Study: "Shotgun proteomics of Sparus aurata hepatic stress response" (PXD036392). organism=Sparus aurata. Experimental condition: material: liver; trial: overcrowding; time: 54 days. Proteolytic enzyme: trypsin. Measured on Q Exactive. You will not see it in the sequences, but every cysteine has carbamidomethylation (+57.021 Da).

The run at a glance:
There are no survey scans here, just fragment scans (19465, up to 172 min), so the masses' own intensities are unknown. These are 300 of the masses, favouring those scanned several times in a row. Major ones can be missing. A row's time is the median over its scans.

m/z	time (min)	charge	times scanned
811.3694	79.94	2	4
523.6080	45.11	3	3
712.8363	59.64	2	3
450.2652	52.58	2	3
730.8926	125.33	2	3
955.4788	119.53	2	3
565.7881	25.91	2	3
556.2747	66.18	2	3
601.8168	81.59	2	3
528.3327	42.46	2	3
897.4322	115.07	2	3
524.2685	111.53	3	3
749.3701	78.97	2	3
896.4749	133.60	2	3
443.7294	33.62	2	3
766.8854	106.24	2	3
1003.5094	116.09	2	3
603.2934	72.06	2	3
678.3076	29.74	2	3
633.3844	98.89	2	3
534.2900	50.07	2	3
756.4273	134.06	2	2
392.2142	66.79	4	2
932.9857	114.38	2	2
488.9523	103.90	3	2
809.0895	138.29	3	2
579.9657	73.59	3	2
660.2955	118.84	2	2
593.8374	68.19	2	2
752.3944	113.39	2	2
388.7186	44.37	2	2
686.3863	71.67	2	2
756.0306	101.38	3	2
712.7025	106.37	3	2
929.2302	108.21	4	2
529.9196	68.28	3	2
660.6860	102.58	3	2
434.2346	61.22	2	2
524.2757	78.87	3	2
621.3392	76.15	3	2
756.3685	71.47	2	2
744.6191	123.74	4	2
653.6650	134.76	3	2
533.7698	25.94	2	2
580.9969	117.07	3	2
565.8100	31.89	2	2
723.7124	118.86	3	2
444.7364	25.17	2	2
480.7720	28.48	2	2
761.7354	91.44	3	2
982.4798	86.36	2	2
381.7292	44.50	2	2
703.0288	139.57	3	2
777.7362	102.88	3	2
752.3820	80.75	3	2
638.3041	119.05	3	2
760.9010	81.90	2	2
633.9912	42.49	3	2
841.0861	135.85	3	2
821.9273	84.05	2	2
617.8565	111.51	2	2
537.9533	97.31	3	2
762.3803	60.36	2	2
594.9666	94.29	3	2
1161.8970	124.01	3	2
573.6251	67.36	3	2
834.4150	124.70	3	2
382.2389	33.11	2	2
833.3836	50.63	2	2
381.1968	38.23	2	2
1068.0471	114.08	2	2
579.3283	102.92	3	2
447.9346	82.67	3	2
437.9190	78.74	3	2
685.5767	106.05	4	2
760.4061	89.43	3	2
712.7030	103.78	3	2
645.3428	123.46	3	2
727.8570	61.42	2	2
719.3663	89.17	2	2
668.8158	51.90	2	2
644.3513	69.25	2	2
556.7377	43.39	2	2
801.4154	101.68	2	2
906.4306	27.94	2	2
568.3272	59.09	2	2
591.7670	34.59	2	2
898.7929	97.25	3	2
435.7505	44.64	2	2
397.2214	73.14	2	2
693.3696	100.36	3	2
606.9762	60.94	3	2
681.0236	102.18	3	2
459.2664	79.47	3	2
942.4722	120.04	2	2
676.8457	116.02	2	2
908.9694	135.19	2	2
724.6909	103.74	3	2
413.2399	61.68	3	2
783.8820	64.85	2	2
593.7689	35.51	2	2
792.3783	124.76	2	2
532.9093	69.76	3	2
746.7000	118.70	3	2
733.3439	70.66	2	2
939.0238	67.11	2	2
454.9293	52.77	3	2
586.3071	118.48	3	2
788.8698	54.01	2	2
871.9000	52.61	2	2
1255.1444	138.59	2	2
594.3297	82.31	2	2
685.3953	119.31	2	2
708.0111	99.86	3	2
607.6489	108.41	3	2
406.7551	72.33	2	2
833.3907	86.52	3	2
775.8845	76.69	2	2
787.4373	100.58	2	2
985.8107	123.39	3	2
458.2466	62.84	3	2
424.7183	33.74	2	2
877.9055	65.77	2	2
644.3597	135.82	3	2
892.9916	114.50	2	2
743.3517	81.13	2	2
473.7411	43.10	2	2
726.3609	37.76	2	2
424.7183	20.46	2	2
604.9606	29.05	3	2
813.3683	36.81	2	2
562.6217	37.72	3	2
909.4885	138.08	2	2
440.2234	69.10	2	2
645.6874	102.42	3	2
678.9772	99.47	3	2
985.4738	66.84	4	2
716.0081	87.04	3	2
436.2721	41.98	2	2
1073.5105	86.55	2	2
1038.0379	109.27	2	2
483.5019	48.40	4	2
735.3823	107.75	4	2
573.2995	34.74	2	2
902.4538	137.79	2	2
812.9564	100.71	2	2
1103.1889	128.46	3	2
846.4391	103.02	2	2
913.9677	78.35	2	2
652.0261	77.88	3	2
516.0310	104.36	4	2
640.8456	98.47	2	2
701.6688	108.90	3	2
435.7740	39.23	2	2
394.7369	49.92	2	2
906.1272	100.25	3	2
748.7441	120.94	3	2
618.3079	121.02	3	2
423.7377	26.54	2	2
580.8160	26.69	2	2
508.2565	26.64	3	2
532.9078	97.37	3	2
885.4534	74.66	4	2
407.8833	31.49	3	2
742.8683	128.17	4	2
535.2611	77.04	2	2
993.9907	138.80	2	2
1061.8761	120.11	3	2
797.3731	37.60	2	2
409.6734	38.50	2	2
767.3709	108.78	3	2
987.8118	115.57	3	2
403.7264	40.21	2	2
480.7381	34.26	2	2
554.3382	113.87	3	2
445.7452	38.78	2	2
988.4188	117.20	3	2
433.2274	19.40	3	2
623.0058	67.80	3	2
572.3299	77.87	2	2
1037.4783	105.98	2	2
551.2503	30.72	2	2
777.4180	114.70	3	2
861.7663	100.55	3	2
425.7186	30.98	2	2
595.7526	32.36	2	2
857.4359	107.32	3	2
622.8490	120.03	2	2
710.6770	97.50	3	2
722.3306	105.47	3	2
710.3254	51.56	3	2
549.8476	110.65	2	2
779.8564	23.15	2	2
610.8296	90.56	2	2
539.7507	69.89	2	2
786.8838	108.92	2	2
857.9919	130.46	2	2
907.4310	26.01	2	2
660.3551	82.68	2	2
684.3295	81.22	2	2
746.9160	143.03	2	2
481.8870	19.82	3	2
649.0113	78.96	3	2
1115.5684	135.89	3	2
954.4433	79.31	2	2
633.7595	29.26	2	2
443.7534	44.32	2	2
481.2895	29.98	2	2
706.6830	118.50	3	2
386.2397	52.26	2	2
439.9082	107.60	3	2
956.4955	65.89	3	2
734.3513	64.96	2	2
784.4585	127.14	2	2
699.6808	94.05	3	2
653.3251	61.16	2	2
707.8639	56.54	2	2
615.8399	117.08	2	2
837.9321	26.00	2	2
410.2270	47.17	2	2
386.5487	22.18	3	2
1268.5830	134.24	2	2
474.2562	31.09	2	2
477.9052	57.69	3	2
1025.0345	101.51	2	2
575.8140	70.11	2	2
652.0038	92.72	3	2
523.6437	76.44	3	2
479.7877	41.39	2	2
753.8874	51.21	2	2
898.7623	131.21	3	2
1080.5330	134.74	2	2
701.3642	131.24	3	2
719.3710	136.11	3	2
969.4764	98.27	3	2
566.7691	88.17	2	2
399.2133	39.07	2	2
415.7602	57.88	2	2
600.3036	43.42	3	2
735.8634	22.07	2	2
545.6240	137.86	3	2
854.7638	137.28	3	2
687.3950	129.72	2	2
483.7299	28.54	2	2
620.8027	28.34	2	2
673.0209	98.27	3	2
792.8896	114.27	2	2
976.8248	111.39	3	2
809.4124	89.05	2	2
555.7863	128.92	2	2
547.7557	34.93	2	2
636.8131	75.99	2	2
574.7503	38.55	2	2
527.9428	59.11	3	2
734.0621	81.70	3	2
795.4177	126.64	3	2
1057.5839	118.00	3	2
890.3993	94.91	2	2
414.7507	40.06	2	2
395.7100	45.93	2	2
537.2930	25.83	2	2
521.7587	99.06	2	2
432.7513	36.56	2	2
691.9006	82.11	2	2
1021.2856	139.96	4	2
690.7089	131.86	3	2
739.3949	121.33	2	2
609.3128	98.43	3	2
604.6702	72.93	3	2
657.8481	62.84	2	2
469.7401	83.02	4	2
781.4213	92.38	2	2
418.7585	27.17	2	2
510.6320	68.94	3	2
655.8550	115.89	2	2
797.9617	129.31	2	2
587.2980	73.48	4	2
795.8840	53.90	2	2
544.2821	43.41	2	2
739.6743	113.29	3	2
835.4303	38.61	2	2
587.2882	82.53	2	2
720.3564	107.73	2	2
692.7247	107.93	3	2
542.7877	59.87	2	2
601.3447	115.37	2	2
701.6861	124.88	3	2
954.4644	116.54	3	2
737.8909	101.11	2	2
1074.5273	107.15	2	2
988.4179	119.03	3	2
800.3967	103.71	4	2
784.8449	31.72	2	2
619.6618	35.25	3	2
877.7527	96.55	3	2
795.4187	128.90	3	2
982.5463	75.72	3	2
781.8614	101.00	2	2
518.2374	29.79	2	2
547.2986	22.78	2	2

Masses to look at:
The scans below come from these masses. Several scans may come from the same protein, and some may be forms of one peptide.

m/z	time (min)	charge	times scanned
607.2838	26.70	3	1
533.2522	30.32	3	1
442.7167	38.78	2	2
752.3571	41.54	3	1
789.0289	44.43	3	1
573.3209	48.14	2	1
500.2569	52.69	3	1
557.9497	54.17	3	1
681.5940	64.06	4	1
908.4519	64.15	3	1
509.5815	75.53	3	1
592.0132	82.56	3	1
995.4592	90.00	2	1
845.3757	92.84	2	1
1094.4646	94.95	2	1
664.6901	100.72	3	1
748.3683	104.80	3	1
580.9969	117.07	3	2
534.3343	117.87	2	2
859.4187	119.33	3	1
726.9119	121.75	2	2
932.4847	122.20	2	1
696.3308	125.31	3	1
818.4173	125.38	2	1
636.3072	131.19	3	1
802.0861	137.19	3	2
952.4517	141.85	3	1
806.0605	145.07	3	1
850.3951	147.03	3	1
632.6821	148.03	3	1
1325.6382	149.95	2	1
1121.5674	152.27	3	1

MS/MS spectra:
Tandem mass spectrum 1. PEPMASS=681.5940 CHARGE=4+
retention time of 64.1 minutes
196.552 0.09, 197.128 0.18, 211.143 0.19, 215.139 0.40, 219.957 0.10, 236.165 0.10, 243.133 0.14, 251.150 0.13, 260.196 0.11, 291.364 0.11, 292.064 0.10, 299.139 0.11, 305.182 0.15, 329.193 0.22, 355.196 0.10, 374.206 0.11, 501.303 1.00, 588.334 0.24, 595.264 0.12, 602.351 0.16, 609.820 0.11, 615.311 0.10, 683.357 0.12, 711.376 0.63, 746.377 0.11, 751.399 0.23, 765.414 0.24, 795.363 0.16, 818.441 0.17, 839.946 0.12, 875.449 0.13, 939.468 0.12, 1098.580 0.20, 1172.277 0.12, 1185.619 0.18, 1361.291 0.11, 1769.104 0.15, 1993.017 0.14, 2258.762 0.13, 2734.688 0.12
Peak identities:
* 501.303 = y5
* 215.139 = a2
* 765.414 = y7
* 1098.580 = y10
* 1185.619 = y11
* 602.351 = y6
* 243.133 = b2
* 251.150 = y5(2+)
* 595.264 = b12(2+)
* 839.946 = y16(2+)
* 260.196 = y2
* 374.206 = y7-H2O(2+)
* 355.196 = int PGSL
Best match: ELAAHQSGHNSGVIHSGIYYTPGSLK
Estimated probability: 90%

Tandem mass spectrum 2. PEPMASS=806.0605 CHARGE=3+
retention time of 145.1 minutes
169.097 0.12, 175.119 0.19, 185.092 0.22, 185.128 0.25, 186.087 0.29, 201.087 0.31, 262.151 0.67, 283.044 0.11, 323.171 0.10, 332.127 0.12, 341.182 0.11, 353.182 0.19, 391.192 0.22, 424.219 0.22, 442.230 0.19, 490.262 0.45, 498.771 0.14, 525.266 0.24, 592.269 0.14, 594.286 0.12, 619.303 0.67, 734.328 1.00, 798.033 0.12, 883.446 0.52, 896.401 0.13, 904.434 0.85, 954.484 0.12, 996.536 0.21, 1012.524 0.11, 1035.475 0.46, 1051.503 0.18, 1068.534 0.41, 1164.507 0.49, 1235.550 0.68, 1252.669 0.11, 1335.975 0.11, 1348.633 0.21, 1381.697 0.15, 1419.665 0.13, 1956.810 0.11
Peak identities:
* 734.328 = y6
* 904.434 = y8
* 1235.550 = y11
* 619.303 = y5
* 262.151 = y2
* 1164.507 = y10
* 1035.475 = y9
* 490.262 = y4
* 1068.534 = b12
* 201.087 = int AE
* 186.087 = b2
* 185.128 = int LA
* 525.266 = int PSPAAT
* 424.219 = int PSPAA
* 391.192 = y3
* 185.092 = int PS
* 1348.633 = y12
* 353.182 = int APSP
* 175.119 = y1
* 1051.503 = b12-NH3
* 1381.697 = b15
* 592.269 = b7-NH3
* 1419.665 = y13
* 169.097 = int AP
* 332.127 = int AEM
* 341.182 = int PAAT
* 1252.669 = b14
Best match: NAPSPAATSSLAIAEMVADEVESR
Estimated probability: 99%

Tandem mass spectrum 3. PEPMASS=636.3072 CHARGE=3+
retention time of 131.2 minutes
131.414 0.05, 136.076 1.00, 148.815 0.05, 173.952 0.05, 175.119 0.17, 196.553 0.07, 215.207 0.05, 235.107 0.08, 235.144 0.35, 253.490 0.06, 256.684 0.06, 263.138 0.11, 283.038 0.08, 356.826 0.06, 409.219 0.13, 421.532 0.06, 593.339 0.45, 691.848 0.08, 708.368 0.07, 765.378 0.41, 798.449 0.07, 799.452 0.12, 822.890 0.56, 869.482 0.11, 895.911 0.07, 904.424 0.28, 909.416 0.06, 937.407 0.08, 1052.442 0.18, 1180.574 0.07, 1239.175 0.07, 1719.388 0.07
Peak identities:
* 136.076 = imm. Y
* 822.890 = y14(2+)
* 593.339 = y5
* 765.378 = y13(2+)
* 235.144 = a2
* 904.424 = y15(2+)
* 175.119 = y1
* 409.219 = y3
* 263.138 = b2
* 691.848 = y12(2+)
* 235.107 = int SF
* 1180.574 = y10-NH3
* 895.911 = y15-NH3(2+)
* 708.368 = y6
Best match: VYDFNARDFADALSFR
Estimated probability: 99%

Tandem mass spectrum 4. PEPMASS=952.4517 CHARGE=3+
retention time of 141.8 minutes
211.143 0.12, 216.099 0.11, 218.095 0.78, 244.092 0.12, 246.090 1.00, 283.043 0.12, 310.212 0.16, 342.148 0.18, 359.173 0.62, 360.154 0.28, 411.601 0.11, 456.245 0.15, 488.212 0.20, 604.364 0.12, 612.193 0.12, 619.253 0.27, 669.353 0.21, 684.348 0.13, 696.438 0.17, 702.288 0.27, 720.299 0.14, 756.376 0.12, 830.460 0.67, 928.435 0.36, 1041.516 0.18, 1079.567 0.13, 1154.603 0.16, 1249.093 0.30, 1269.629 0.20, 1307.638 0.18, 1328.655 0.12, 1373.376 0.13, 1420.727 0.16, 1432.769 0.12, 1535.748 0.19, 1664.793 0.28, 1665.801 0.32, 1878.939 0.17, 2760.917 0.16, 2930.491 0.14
Peak identities:
* 246.090 = b2
* 218.095 = a2
* 830.460 = y7
* 359.173 = b3
* 1665.801 = y14 iso1
* 1249.093 = y21(2+)
* 360.154 = int PFD
* 1664.793 = y14
* 619.253 = int PFDQM
* 488.212 = int PFDQ
* 1535.748 = y13
* 342.148 = b3-NH3
* 1307.638 = y11
* 1878.939 = y16
* 1420.727 = y12
* 456.245 = int PETK
* 720.299 = int PFDQMT
* 244.092 = int DQ
* 604.364 = y5
* 211.143 = int IP
* 216.099 = int DQ-CO
Best match: NMIPFDQMTIEDLNDTFPETKLDK
Estimated probability: 90%

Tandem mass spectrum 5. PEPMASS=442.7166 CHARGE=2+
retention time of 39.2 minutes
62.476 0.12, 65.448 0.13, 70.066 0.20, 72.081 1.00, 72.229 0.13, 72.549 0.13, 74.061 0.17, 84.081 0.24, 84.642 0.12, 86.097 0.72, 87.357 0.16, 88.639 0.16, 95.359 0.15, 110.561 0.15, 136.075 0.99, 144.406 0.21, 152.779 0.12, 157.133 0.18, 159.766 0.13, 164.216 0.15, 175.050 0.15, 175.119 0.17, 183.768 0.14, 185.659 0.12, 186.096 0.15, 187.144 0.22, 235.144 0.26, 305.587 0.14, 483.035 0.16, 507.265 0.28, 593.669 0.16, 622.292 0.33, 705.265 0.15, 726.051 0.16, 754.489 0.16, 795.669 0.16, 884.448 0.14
Peak identities:
* 72.081 = imm. V
* 136.075 = imm. Y
* 622.292 = y5
* 507.265 = y4
* 235.144 = a2
* 175.119 = y1
Best match: VYDFNAR
Estimated probability: 95%

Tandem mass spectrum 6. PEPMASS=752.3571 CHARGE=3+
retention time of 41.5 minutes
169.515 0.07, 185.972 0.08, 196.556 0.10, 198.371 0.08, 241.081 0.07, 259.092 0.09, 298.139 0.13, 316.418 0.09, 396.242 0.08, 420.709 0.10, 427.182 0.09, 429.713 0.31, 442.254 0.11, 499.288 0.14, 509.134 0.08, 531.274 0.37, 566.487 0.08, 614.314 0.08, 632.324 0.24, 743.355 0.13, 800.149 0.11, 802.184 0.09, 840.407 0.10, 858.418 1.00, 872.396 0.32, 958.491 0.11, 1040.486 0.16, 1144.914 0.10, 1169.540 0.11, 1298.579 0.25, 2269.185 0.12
Peak identities:
* 858.418 = y8
* 531.274 = y5
* 872.396 = b8
* 429.713 = y8(2+)
* 1298.579 = b12
* 632.324 = y6
* 1040.486 = b10
* 499.288 = b5
* 298.139 = int EPA
* 743.355 = b7
* 1169.540 = b11
* 840.407 = y8-H2O
* 420.709 = y8-H2O(2+)
* 427.182 = int EEPA
* 259.092 = int EE
* 614.314 = b6
* 241.081 = int EE-H2O
Best match: KAEAVDEEPAEEVPETPASEK
Estimated probability: 99%

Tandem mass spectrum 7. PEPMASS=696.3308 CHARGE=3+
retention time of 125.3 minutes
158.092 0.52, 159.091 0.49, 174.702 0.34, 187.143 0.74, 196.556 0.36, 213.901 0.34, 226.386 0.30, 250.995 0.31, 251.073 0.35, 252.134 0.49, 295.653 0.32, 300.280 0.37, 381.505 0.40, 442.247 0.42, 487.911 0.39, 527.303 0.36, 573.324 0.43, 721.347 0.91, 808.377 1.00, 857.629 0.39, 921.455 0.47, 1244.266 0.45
Peak identities:
* 808.377 = y8
* 721.347 = y7
* 158.092 = a2
* 921.455 = y9
Best match: NANGYFMPATVISGISDSSR
Estimated probability: 60%

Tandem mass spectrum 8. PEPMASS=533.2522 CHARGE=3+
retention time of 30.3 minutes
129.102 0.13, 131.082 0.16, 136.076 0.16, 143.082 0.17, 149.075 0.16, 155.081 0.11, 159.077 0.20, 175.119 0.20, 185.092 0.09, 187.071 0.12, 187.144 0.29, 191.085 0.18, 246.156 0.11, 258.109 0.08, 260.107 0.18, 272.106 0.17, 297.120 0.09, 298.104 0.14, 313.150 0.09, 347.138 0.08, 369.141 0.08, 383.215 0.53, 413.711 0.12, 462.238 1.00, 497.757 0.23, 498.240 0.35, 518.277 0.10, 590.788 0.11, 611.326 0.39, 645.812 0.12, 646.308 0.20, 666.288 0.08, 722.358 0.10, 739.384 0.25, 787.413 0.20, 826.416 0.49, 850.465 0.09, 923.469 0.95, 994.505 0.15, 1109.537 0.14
Peak identities:
* 646.308 = b10(2+)
* 136.076 = imm. Y
* 129.102 = y1-H2O
* 347.138 = b5(2+)
Best match: (+42.01)-GRCNYTMRPLCK
Estimated probability: 60%

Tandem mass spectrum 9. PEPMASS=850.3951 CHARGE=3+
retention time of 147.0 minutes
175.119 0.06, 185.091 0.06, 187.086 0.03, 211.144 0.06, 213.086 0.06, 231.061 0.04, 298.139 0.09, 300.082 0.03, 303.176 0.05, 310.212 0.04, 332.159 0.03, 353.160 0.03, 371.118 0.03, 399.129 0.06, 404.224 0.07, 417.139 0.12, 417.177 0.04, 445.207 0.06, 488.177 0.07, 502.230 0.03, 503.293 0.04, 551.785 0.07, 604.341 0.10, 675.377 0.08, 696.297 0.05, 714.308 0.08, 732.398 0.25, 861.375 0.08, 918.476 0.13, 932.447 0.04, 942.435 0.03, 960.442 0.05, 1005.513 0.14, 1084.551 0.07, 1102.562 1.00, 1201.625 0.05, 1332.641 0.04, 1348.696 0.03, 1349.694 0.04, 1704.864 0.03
Peak identities:
* 1102.562 = y11
* 732.398 = y8
* 1005.513 = y10
* 918.476 = y9
* 417.139 = b3
* 604.341 = y6
* 298.139 = int PAE
* 675.377 = y7
* 551.785 = y11(2+)
* 488.177 = b4
* 1084.551 = y11-H2O
* 404.224 = y4
* 445.207 = int PAEF
* 175.119 = y1
* 399.129 = b3-H2O
* 185.091 = int PS
* 213.086 = int PD
* 1201.625 = y12
* 303.176 = y3
* 503.293 = y5
* 231.061 = b2
* 417.177 = int PDFG
* 1349.694 = y13 iso1
* 1348.696 = y13
Best match: DDWAPDFGPAEFVPSWGATVTGAR
Estimated probability: 99%

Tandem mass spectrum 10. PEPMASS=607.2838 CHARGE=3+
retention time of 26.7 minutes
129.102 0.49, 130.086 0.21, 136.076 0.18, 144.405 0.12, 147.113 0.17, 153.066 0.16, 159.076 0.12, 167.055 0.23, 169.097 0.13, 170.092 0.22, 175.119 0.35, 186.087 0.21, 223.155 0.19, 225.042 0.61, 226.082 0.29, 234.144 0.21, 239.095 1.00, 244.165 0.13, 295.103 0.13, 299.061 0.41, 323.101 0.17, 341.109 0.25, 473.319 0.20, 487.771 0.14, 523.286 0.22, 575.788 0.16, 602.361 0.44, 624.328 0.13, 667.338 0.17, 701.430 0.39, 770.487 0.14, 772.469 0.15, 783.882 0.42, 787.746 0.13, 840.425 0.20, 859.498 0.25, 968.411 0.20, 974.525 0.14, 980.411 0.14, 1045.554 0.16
Peak identities:
* 602.361 = y5
* 701.430 = y6
* 175.119 = y1
* 226.082 = b2-H2O
* 859.498 = y8
* 341.109 = b3-H2O
* 523.286 = y10(2+)
* 473.319 = y4
* 667.338 = y13(2+)
* 1045.554 = y10
* 772.469 = y7
* 974.525 = y9
* 487.771 = y9(2+)
Best match: ENDQSSNADSAVEAVKR
Estimated probability: 99%

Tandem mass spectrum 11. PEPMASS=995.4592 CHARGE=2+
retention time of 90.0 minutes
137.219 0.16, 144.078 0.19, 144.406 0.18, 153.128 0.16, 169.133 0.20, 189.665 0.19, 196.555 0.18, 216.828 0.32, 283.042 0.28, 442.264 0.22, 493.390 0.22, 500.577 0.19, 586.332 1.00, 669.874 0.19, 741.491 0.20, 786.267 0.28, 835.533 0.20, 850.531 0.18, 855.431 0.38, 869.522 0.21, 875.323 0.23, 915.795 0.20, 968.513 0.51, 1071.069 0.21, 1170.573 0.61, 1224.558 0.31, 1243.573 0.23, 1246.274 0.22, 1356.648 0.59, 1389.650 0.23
Peak identities: no ion series assigned
Best match: unassigned

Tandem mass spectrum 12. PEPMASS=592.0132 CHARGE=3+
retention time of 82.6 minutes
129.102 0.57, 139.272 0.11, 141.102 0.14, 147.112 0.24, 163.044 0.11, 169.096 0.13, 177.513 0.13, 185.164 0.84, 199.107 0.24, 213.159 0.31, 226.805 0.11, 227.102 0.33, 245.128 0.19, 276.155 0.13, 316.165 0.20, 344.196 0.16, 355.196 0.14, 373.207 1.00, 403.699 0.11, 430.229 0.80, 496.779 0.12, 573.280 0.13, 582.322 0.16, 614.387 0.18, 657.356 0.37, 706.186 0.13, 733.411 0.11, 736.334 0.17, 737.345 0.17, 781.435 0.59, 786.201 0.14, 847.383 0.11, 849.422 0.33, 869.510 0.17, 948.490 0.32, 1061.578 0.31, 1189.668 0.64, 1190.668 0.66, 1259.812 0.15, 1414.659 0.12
Peak identities:
* 373.207 = y3
* 185.164 = a2
* 781.435 = y13(2+)
* 129.102 = y1-H2O
* 948.490 = b8
* 213.159 = b2
* 1061.578 = b9
* 147.112 = y1
* 614.387 = y5
* 344.196 = int VPF
* 355.196 = y3-H2O
* 276.155 = y2
* 573.280 = int PFRGD
Best match: IVPFRGDYLVLKPEK
Estimated probability: 99%

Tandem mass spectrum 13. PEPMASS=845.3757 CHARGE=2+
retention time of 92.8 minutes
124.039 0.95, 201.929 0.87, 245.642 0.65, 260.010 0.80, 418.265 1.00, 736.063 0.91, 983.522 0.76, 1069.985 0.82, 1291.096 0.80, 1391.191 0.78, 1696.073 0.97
Peak identities:
* 418.265 = y4
* 983.522 = y9
Best match: GM(+15.99)SNDDAMSAYITLGK
Estimated probability: 55%

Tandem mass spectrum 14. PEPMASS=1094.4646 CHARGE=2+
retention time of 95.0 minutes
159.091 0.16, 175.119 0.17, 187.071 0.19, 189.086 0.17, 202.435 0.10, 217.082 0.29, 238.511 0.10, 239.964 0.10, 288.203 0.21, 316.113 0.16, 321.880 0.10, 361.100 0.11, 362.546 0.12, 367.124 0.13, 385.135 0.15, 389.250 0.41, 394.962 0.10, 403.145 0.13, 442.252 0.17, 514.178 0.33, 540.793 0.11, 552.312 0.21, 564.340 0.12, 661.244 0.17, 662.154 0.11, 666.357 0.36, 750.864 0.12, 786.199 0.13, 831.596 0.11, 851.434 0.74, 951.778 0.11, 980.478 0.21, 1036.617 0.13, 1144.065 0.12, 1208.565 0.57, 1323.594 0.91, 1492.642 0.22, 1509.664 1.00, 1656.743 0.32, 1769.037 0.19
Peak identities:
* 1509.664 = y12
* 1323.594 = y11
* 851.434 = y7
* 1208.565 = y10
* 389.250 = y3
* 666.357 = y5
* 514.178 = b5-H2O
* 1656.743 = y13
* 217.082 = b2
* 1492.642 = y12-NH3
* 980.478 = y8
* 288.203 = y2
* 552.312 = y4
* 187.071 = int EG
* 175.119 = y1
* 661.244 = b6-H2O
* 189.086 = a2
* 159.091 = imm. W
* 316.113 = int EEG
* 385.135 = b4-H2O
* 403.145 = b4
Best match: SEEGEFWDNNEGQNYTLR
Estimated probability: 99%

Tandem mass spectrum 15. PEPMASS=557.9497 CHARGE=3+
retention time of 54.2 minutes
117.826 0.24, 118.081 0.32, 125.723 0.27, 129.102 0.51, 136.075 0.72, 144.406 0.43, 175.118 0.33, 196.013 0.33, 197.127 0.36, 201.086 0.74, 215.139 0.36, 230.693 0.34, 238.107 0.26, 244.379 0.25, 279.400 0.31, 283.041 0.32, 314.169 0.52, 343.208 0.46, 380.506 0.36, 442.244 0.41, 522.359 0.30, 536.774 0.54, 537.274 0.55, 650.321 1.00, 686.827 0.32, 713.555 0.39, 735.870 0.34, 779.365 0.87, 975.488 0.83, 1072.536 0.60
Peak identities:
* 650.321 = y6
* 779.365 = y7
* 975.488 = y9
* 201.086 = b2
* 136.075 = imm. Y
* 1072.536 = y10
* 537.274 = y10(2+) iso1
* 536.774 = y10(2+)
* 314.169 = b3
* 343.208 = y3
* 197.127 = int PV
* 175.118 = y1
Best match: AEIASQPPVEGSYAPR
Estimated probability: 99%

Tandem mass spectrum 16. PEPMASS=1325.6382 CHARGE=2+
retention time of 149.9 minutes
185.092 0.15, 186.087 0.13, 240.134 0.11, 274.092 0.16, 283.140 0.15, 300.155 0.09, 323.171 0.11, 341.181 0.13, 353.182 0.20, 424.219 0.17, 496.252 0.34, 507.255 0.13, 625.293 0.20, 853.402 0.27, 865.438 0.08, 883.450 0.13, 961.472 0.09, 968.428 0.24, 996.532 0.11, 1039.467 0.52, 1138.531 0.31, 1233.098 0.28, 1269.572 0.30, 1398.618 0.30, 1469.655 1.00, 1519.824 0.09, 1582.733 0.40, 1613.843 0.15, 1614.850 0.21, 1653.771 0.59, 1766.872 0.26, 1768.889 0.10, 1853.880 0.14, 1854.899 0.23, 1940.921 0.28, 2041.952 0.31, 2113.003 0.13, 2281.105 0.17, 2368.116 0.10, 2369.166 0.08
Compared with scan 2, this peptide measures about 234.10 Da heavier. The peaks in common include that scan's b2. Moved by the same mass: that scan's y2 to 496.252 (y4 here), y3 to 625.293 (y5 here), y5 to 853.402 (y7 here), y6 to 968.428 (y8 here), y8 to 1138.531 (y10 here).
Peak identities:
* 1469.655 = y13
* 1653.771 = y15
* 1039.467 = y9
* 1582.733 = y14
* 496.252 = y4
* 1138.531 = y10
* 2041.952 = y19
* 1398.618 = y12
* 1269.572 = y11
* 1940.921 = y18
* 1233.098 = y24(2+)
* 853.402 = y7
* 1766.872 = y16
* 968.428 = y8
* 1854.899 = y17 iso1
* 353.182 = int APSP
* 625.293 = y5
* 424.219 = int PSPAA
* 2281.105 = y22
* 283.140 = b3
* 185.092 = int PS
* 1853.880 = y17
* 186.087 = b2
* 341.181 = int PAAT
* 2113.003 = y20
* 240.134 = int PAA
* 2368.116 = y23
Best match: NAPSPAATSSLAIAEMVADEVESRFS
Estimated probability: 99%

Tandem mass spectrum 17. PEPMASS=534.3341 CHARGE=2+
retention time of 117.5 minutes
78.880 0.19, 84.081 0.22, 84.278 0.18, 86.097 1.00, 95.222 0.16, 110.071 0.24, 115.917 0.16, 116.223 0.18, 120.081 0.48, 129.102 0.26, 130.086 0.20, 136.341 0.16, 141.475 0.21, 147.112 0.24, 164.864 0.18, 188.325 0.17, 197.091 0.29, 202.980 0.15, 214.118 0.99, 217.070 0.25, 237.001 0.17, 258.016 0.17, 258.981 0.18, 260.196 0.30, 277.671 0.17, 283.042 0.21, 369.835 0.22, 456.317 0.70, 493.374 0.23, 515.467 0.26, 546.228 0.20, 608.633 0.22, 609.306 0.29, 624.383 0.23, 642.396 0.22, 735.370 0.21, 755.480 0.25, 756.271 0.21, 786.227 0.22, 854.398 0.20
Peak identities:
* 86.097 = imm. L/I
* 214.118 = b2
* 456.317 = y4
* 260.196 = y2
* 197.091 = b2-NH3
* 129.102 = y1-H2O
* 755.480 = y6
* 147.112 = y1
* 84.081 = imm. K-NH3
* 642.396 = y5
* 130.086 = y1-NH3
Best match: VNVLWPVLK
Estimated probability: 99%

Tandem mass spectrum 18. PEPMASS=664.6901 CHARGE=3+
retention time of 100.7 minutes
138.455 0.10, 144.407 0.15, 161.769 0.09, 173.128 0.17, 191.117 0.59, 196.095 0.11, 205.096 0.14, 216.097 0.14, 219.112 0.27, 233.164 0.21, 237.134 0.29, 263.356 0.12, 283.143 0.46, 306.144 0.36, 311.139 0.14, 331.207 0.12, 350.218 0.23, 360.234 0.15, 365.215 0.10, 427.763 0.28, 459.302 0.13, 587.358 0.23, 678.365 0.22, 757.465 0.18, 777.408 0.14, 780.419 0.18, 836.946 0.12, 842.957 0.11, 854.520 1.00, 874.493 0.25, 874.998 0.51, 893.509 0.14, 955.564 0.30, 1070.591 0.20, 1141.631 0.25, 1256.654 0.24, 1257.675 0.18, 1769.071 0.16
Peak identities:
* 854.520 = y8
* 191.117 = a2
* 306.144 = int FTG
* 955.564 = y9
* 427.763 = y8(2+)
* 219.112 = b2
* 1141.631 = y11
* 1256.654 = y12
* 587.358 = y5
* 678.365 = y13(2+)
* 1070.591 = y10
* 757.465 = y7
* 360.234 = y3
* 205.096 = int GF
* 459.302 = y4
* 836.946 = y16(2+)
Best match: AFTGFIVDADTPGIQVGRK
Estimated probability: 99%

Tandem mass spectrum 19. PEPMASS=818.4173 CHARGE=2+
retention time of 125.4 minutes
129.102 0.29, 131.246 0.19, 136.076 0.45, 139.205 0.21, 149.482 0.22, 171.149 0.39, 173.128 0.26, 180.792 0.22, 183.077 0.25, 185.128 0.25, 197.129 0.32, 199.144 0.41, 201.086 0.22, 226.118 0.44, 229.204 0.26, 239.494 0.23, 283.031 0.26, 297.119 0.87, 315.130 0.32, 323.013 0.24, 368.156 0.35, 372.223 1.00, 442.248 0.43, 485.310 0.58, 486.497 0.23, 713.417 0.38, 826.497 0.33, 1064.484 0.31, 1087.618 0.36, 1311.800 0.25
Peak identities:
* 372.223 = y3
* 297.119 = b3-H2O
* 485.310 = y4
* 136.076 = imm. Y
* 226.118 = int PQ
* 713.417 = y6
* 1087.618 = y9
* 368.156 = b4-H2O
* 826.497 = y7
* 315.130 = b3
* 129.102 = y1-H2O
* 183.077 = b2-H2O
* 201.086 = b2
Best match: EANAYNFILDLPQK
Estimated probability: 90%

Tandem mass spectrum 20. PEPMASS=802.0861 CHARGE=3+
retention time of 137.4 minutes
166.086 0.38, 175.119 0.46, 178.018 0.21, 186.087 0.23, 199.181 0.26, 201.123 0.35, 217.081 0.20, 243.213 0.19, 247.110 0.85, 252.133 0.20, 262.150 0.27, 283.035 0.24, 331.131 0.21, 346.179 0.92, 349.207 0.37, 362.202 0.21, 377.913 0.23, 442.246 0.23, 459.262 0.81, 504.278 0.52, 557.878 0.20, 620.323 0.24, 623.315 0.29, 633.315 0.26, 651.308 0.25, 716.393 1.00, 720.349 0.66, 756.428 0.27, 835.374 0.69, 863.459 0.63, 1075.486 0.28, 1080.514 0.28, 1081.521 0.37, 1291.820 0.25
Peak identities:
* 716.393 = y7
* 346.179 = b3
* 247.110 = b2
* 459.262 = b4
* 863.459 = y8
* 349.207 = y3
* 756.428 = b7
Best match: VM(+15.99)VIPSLSEAEAANLFPNGVTTK
Estimated probability: 90%

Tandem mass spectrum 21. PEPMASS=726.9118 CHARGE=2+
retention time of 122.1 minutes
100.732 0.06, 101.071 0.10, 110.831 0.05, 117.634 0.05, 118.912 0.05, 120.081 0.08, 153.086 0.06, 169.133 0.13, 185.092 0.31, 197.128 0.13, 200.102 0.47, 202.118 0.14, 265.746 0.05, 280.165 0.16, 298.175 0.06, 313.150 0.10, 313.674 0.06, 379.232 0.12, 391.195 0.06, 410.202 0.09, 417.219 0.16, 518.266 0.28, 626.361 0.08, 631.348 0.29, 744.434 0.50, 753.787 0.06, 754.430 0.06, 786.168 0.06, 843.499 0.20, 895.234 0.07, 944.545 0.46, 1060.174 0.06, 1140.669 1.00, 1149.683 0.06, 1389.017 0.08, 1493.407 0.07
Peak identities:
* 1140.669 = y11
* 744.434 = y7
* 200.102 = int AQ
* 944.545 = y9
* 185.092 = b2
* 631.348 = y6
* 518.266 = y5
* 843.499 = y8
* 280.165 = int PVT-H2O
* 417.219 = y4
* 197.128 = int PV
* 169.133 = int PV-CO
* 101.071 = imm. Q
* 313.150 = b3
* 410.202 = b4
* 298.175 = int PVT
Best match: (+42.01)-AAQPVTVLITGANR
Estimated probability: 99%

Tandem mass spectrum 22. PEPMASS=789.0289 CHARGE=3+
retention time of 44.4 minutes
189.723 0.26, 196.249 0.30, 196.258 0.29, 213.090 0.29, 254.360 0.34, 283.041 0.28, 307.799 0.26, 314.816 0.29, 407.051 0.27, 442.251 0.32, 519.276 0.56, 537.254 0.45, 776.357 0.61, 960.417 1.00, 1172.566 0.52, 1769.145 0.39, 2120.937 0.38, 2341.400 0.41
Peak identities:
* 960.417 = b8
* 776.357 = y7
* 519.276 = y5
* 1172.566 = b10
* 537.254 = b9(2+)
Best match: RVCEVDSNIVSESNPCPSTSK
Estimated probability: 90%

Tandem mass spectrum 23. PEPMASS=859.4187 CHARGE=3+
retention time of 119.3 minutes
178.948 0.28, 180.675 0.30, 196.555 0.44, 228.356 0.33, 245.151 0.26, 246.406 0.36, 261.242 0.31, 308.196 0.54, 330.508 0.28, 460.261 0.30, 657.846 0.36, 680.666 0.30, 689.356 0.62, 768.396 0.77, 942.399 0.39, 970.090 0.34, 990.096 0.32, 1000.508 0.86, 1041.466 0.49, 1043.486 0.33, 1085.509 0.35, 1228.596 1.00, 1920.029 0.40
Peak identities:
* 1228.596 = y12
* 1000.508 = y10
* 768.396 = y15(2+)
* 689.356 = y7
* 308.196 = int PPL
* 1041.466 = b9
* 942.399 = b8
Best match: MPVDQNQEVPPLPMPVDSGADLAR
Estimated probability: 60%

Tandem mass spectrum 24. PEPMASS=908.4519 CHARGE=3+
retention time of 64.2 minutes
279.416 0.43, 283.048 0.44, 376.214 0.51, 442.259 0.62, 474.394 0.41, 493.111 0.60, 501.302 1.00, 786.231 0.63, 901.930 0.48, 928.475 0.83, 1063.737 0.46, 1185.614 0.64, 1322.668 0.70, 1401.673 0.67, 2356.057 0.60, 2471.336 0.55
Peak identities:
* 501.302 = y5
* 928.475 = y8
* 1322.668 = y12
* 1401.673 = b14
* 1185.614 = y11
Best match: ELAAHQSGHNSGVIHSGIYYTPGSLK
Estimated probability: 60%

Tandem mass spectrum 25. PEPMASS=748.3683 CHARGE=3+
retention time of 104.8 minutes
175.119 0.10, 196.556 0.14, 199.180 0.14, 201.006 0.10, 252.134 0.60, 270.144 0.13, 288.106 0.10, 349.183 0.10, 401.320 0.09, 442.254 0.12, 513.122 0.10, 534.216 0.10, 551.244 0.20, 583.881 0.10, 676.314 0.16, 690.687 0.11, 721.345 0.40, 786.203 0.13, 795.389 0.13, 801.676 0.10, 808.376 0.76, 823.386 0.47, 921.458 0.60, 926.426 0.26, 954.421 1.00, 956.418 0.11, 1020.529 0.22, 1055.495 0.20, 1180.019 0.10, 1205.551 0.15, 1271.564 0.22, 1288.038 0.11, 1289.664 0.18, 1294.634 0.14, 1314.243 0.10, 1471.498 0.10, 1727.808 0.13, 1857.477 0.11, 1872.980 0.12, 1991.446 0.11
Peak identities:
* 954.421 = b8
* 808.376 = y8
* 921.458 = y9
* 252.134 = int PAT-H2O
* 823.386 = b7
* 721.345 = y7
* 926.426 = a8
* 1020.529 = y10
* 551.244 = y5
* 1289.664 = y13
* 676.314 = b6
* 1205.551 = b11-H2O
* 795.389 = a7
* 270.144 = int PAT
* 175.119 = y1
* 534.216 = y5-NH3
* 349.183 = y3
Best match: RNANGYFMPATVISGISDSSR
Estimated probability: 99%

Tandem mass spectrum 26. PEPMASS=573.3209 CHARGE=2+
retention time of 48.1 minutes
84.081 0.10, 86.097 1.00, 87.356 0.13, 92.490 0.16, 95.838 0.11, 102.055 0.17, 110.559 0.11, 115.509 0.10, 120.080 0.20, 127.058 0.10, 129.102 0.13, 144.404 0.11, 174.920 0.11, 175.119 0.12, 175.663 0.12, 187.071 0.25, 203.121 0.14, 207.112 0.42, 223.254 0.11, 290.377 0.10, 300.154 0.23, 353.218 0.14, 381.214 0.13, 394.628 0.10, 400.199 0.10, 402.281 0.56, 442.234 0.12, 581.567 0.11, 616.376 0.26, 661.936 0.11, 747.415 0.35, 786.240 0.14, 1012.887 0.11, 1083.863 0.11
Peak identities:
* 86.097 = imm. L/I
* 402.281 = y3
* 747.415 = y6
* 616.376 = y5
* 187.071 = b2
* 300.154 = b3
* 102.055 = a1
* 381.214 = b4-H2O
* 129.102 = y1-H2O
* 84.081 = imm. K-NH3
Best match: EGLVMVDVRK
Estimated probability: 99%

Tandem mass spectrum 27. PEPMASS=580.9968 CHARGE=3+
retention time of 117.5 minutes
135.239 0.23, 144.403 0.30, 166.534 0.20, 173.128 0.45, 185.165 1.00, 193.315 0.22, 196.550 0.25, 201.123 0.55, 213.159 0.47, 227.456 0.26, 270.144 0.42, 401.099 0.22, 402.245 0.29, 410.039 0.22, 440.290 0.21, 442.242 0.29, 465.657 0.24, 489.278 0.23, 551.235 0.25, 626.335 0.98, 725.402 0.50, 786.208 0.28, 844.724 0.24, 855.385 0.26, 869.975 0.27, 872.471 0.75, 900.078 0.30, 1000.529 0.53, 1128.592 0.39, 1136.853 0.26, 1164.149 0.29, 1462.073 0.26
Peak identities:
* 185.165 = a2
* 626.335 = y6
* 872.471 = y8
* 201.123 = int SL
* 1000.529 = y9
* 725.402 = y7
* 213.159 = b2
* 173.128 = int SL-CO
* 1128.592 = y10
* 402.245 = y4
* 489.278 = y5
Best match: LVSLSLQQFVHSVGAR
Estimated probability: 99%

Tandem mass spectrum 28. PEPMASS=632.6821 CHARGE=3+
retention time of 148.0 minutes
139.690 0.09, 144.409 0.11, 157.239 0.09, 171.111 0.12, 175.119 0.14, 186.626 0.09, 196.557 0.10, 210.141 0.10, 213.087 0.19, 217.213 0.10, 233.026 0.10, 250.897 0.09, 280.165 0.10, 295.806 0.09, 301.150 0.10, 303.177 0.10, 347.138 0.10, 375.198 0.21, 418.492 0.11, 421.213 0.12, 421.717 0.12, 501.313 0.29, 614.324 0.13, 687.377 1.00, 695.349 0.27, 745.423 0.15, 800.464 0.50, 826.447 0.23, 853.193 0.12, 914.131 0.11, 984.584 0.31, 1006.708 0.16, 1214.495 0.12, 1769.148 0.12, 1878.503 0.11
Peak identities:
* 687.377 = y7
* 800.464 = y8
* 984.584 = y10
* 501.313 = y5
* 175.119 = y1
* 171.111 = int VA
* 303.177 = y3
* 347.138 = b3
Best match: MSQVAPNLAALIGEVVGAR
Estimated probability: 90%

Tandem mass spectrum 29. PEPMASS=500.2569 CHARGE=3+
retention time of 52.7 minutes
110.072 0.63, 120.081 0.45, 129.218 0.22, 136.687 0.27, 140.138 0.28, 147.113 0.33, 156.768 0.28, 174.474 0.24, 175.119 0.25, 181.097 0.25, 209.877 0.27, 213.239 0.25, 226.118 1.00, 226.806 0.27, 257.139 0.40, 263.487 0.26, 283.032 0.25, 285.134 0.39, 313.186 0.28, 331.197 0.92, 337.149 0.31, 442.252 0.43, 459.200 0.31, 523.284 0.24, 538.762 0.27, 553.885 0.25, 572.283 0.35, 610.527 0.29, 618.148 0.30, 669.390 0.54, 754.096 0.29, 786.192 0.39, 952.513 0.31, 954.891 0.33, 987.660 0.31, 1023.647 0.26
Peak identities:
* 331.197 = y3
* 110.072 = imm. H
* 669.390 = y6
* 120.081 = imm. F
* 257.139 = a2
* 285.134 = b2
* 572.283 = b5
* 147.113 = y1
* 459.200 = b4
* 313.186 = y3-H2O
* 523.284 = int PQIPS
Best match: HFSSLEEPQIPSK
Estimated probability: 99%

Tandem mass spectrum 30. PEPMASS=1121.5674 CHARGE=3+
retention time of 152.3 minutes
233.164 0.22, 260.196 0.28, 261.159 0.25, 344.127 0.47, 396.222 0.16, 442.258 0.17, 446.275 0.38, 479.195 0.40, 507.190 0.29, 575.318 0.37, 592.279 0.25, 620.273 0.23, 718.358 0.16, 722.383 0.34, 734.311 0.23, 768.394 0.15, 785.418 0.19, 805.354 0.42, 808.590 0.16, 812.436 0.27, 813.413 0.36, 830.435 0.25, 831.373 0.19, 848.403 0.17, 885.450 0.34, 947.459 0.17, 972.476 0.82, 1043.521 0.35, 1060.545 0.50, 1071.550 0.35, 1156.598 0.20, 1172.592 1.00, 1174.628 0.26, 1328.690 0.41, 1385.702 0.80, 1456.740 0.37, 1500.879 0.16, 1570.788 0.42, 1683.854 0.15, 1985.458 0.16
Peak identities:
* 1172.592 = y9
* 972.476 = y7
* 1385.702 = b12
* 1060.545 = b9
* 344.127 = int PDM
* 1570.788 = y14
* 1328.690 = y11
* 446.275 = y3
* 1456.740 = y13
* 575.318 = y4
* 813.413 = b7-NH3
* 1043.521 = b9-NH3
* 1071.550 = y8
* 722.383 = y5
* 885.450 = y6
* 507.190 = int PDMY
* 260.196 = y2
* 812.436 = b7-H2O
* 830.435 = b7
* 261.159 = b2
* 620.273 = int PDMYL
* 734.311 = int PDMYLN
* 233.164 = a2
* 1156.598 = b10-NH3
* 1683.854 = y15
Best match: IFLENNVMVIPDMYLNAGGVTVSYFEWLK
Estimated probability: 99%

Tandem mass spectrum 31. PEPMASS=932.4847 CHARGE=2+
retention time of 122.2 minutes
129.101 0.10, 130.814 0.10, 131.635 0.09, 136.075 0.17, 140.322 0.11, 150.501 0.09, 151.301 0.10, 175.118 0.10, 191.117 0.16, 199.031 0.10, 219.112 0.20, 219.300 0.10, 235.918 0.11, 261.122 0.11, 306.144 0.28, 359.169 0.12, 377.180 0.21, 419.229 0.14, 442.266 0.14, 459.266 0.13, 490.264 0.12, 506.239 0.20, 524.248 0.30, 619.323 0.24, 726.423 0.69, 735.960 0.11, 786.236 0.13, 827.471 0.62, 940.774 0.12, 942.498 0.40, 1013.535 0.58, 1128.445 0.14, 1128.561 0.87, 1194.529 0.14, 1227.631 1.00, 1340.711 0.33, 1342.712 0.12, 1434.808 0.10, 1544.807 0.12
Compared with scan 18, the neutral mass is about 128.09 Da lighter. Shared peaks include scan 18's b2. Moved by the same mass: scan 18's y5 to 459.266 (y4 here), y8 to 726.423 (y7 here), y9 to 827.471 (y8 here), y10 to 942.498 (y9 here), y11 to 1013.535 (y10 here).
Peak identities:
* 1227.631 = y12
* 1128.561 = y11
* 726.423 = y7
* 827.471 = y8
* 1013.535 = y10
* 942.498 = y9
* 1340.711 = y13
* 524.248 = b5
* 306.144 = int FTG
* 619.323 = b6-H2O
* 377.180 = b4
* 219.112 = b2
* 506.239 = b5-H2O
* 191.117 = a2
* 419.229 = int TGFI
* 459.266 = y4
* 359.169 = b4-H2O
* 1544.807 = y15
* 175.118 = y1
Best match: AFTGFIVDADTPGIQVGR
Estimated probability: 99%

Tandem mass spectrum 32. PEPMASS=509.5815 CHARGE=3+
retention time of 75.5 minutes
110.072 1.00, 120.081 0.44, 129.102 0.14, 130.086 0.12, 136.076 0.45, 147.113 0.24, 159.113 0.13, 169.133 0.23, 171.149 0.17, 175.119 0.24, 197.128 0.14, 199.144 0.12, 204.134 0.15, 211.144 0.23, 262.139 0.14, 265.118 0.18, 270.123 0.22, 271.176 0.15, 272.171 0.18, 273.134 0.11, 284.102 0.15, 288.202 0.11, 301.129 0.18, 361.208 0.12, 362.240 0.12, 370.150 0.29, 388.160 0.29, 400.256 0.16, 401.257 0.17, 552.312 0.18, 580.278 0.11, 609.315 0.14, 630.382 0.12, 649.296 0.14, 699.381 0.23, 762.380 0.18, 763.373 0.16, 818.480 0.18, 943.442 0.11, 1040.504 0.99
Peak identities:
* 110.072 = imm. H
* 1040.504 = y8
* 136.076 = imm. Y
* 120.081 = imm. F
* 370.150 = int SYH-H2O
* 388.160 = int SYH
* 175.119 = y1
* 699.381 = y5
* 552.312 = y4
* 301.129 = int YH
* 265.118 = int TY
* 271.176 = y2-NH3
* 159.113 = a2
* 273.134 = int YH-CO
* 580.278 = y9-H2O(2+)
* 288.202 = y2
* 943.442 = y7
Best match: VSYHPEDFTYLR
Estimated probability: 99%

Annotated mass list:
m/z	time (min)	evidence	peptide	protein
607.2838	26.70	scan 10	ENDQSSNADSAVEAVKR	larp1b
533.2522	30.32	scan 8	(+42.01)-GRCNYTMRPLCK (uncertain)	Tripartite motif containing 35-12 (A0A671W587), if the peptide is right
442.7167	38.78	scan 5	VYDFNAR	L2HGDH
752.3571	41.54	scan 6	KAEAVDEEPAEEVPETPASEK	NOP56
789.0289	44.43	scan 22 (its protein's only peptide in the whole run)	RVCEVDSNIVSESNPCPSTSK	SUEL-type lectin domain-containing protein (A0A671U3B8) (rests on one peptide)
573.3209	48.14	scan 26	EGLVMVDVRK	SND1
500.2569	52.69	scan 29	HFSSLEEPQIPSK	PPP1R3G
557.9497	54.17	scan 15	AEIASQPPVEGSYAPR	SND1
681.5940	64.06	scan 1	ELAAHQSGHNSGVIHSGIYYTPGSLK	L2HGDH
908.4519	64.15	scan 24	ELAAHQSGHNSGVIHSGIYYTPGSLK (uncertain)	L2HGDH, if the peptide is right
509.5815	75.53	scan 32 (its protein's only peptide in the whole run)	VSYHPEDFTYLR	Uncharacterized LOC115566868 (A0A671W921) (rests on one peptide)
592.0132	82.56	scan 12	IVPFRGDYLVLKPEK	L2HGDH
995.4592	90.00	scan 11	unknown	-
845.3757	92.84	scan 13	GM(+15.99)SNDDAMSAYITLGK (uncertain)	ACBD7, if the peptide is right
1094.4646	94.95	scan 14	SEEGEFWDNNEGQNYTLR	PPP1R3G
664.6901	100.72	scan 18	AFTGFIVDADTPGIQVGRK	ACADM
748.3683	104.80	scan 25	RNANGYFMPATVISGISDSSR	ALDH8A1
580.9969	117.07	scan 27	LVSLSLQQFVHSVGAR	FTCD
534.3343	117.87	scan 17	VNVLWPVLK	FTCD
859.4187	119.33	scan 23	MPVDQNQEVPPLPMPVDSGADLAR (uncertain)	larp1b, if the peptide is right
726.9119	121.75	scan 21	(+42.01)-AAQPVTVLITGANR	C-factor-like (A0A671YXL5)
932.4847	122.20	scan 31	AFTGFIVDADTPGIQVGR	ACADM
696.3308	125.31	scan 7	NANGYFMPATVISGISDSSR (uncertain)	ALDH8A1, if the peptide is right
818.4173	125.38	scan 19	EANAYNFILDLPQK	ABCB11
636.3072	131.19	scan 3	VYDFNARDFADALSFR	L2HGDH
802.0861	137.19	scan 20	VM(+15.99)VIPSLSEAEAANLFPNGVTTK	prdx6
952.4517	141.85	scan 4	NMIPFDQMTIEDLNDTFPETKLDK	ATP synthase subunit d, mitochondrial (A0A671TY78)
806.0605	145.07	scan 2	NAPSPAATSSLAIAEMVADEVESR	L2HGDH
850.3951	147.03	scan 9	DDWAPDFGPAEFVPSWGATVTGAR	FTCD
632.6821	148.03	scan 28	MSQVAPNLAALIGEVVGAR	NOP56
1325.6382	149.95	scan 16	NAPSPAATSSLAIAEMVADEVESRFS	L2HGDH
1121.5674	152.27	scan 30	IFLENNVMVIPDMYLNAGGVTVSYFEWLK	GLUD2

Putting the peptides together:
- Scans 1, 2, 3, 5, 12 and 16: 6 peptides of L-2-hydroxyglutarate dehydrogenase, mitochondrial (L2HGDH, A0A671X3U8). These scans cover residues 93-118, 287-301, 349-364 and 446-471 of its 472 residues. Scan 24 may belong here too.
- Scans 6 and 28: 2 peptides of Nucleolar protein 56 (NOP56, A0A671U415). These scans cover residues 290-308 and 520-540 of its 551 residues.
- Scans 9, 17 and 27: 3 peptides of Formimidoyltransferase-cyclodeaminase (FTCD, A0A671YZ77). These scans cover residues 156-179, 334-349 and 457-465 of its 539 residues.
- Scans 14 and 29: 2 peptides of Protein phosphatase 1 regulatory subunit 3G (PPP1R3G, A0A671WQ35). These scans cover residues 70-82 and 215-232 of its 250 residues.
- Scans 15 and 26: 2 peptides of Staphylococcal nuclease domain-containing protein (SND1, A0A671Z3A8). These scans cover residues 717-732 and 859-868 of its 911 residues.
- Scans 18 and 31: 2 peptides of Medium-chain specific acyl-CoA dehydrogenase, mitochondrial (ACADM, A0A671WIF2). These scans cover residues 239-257 of its 442 residues.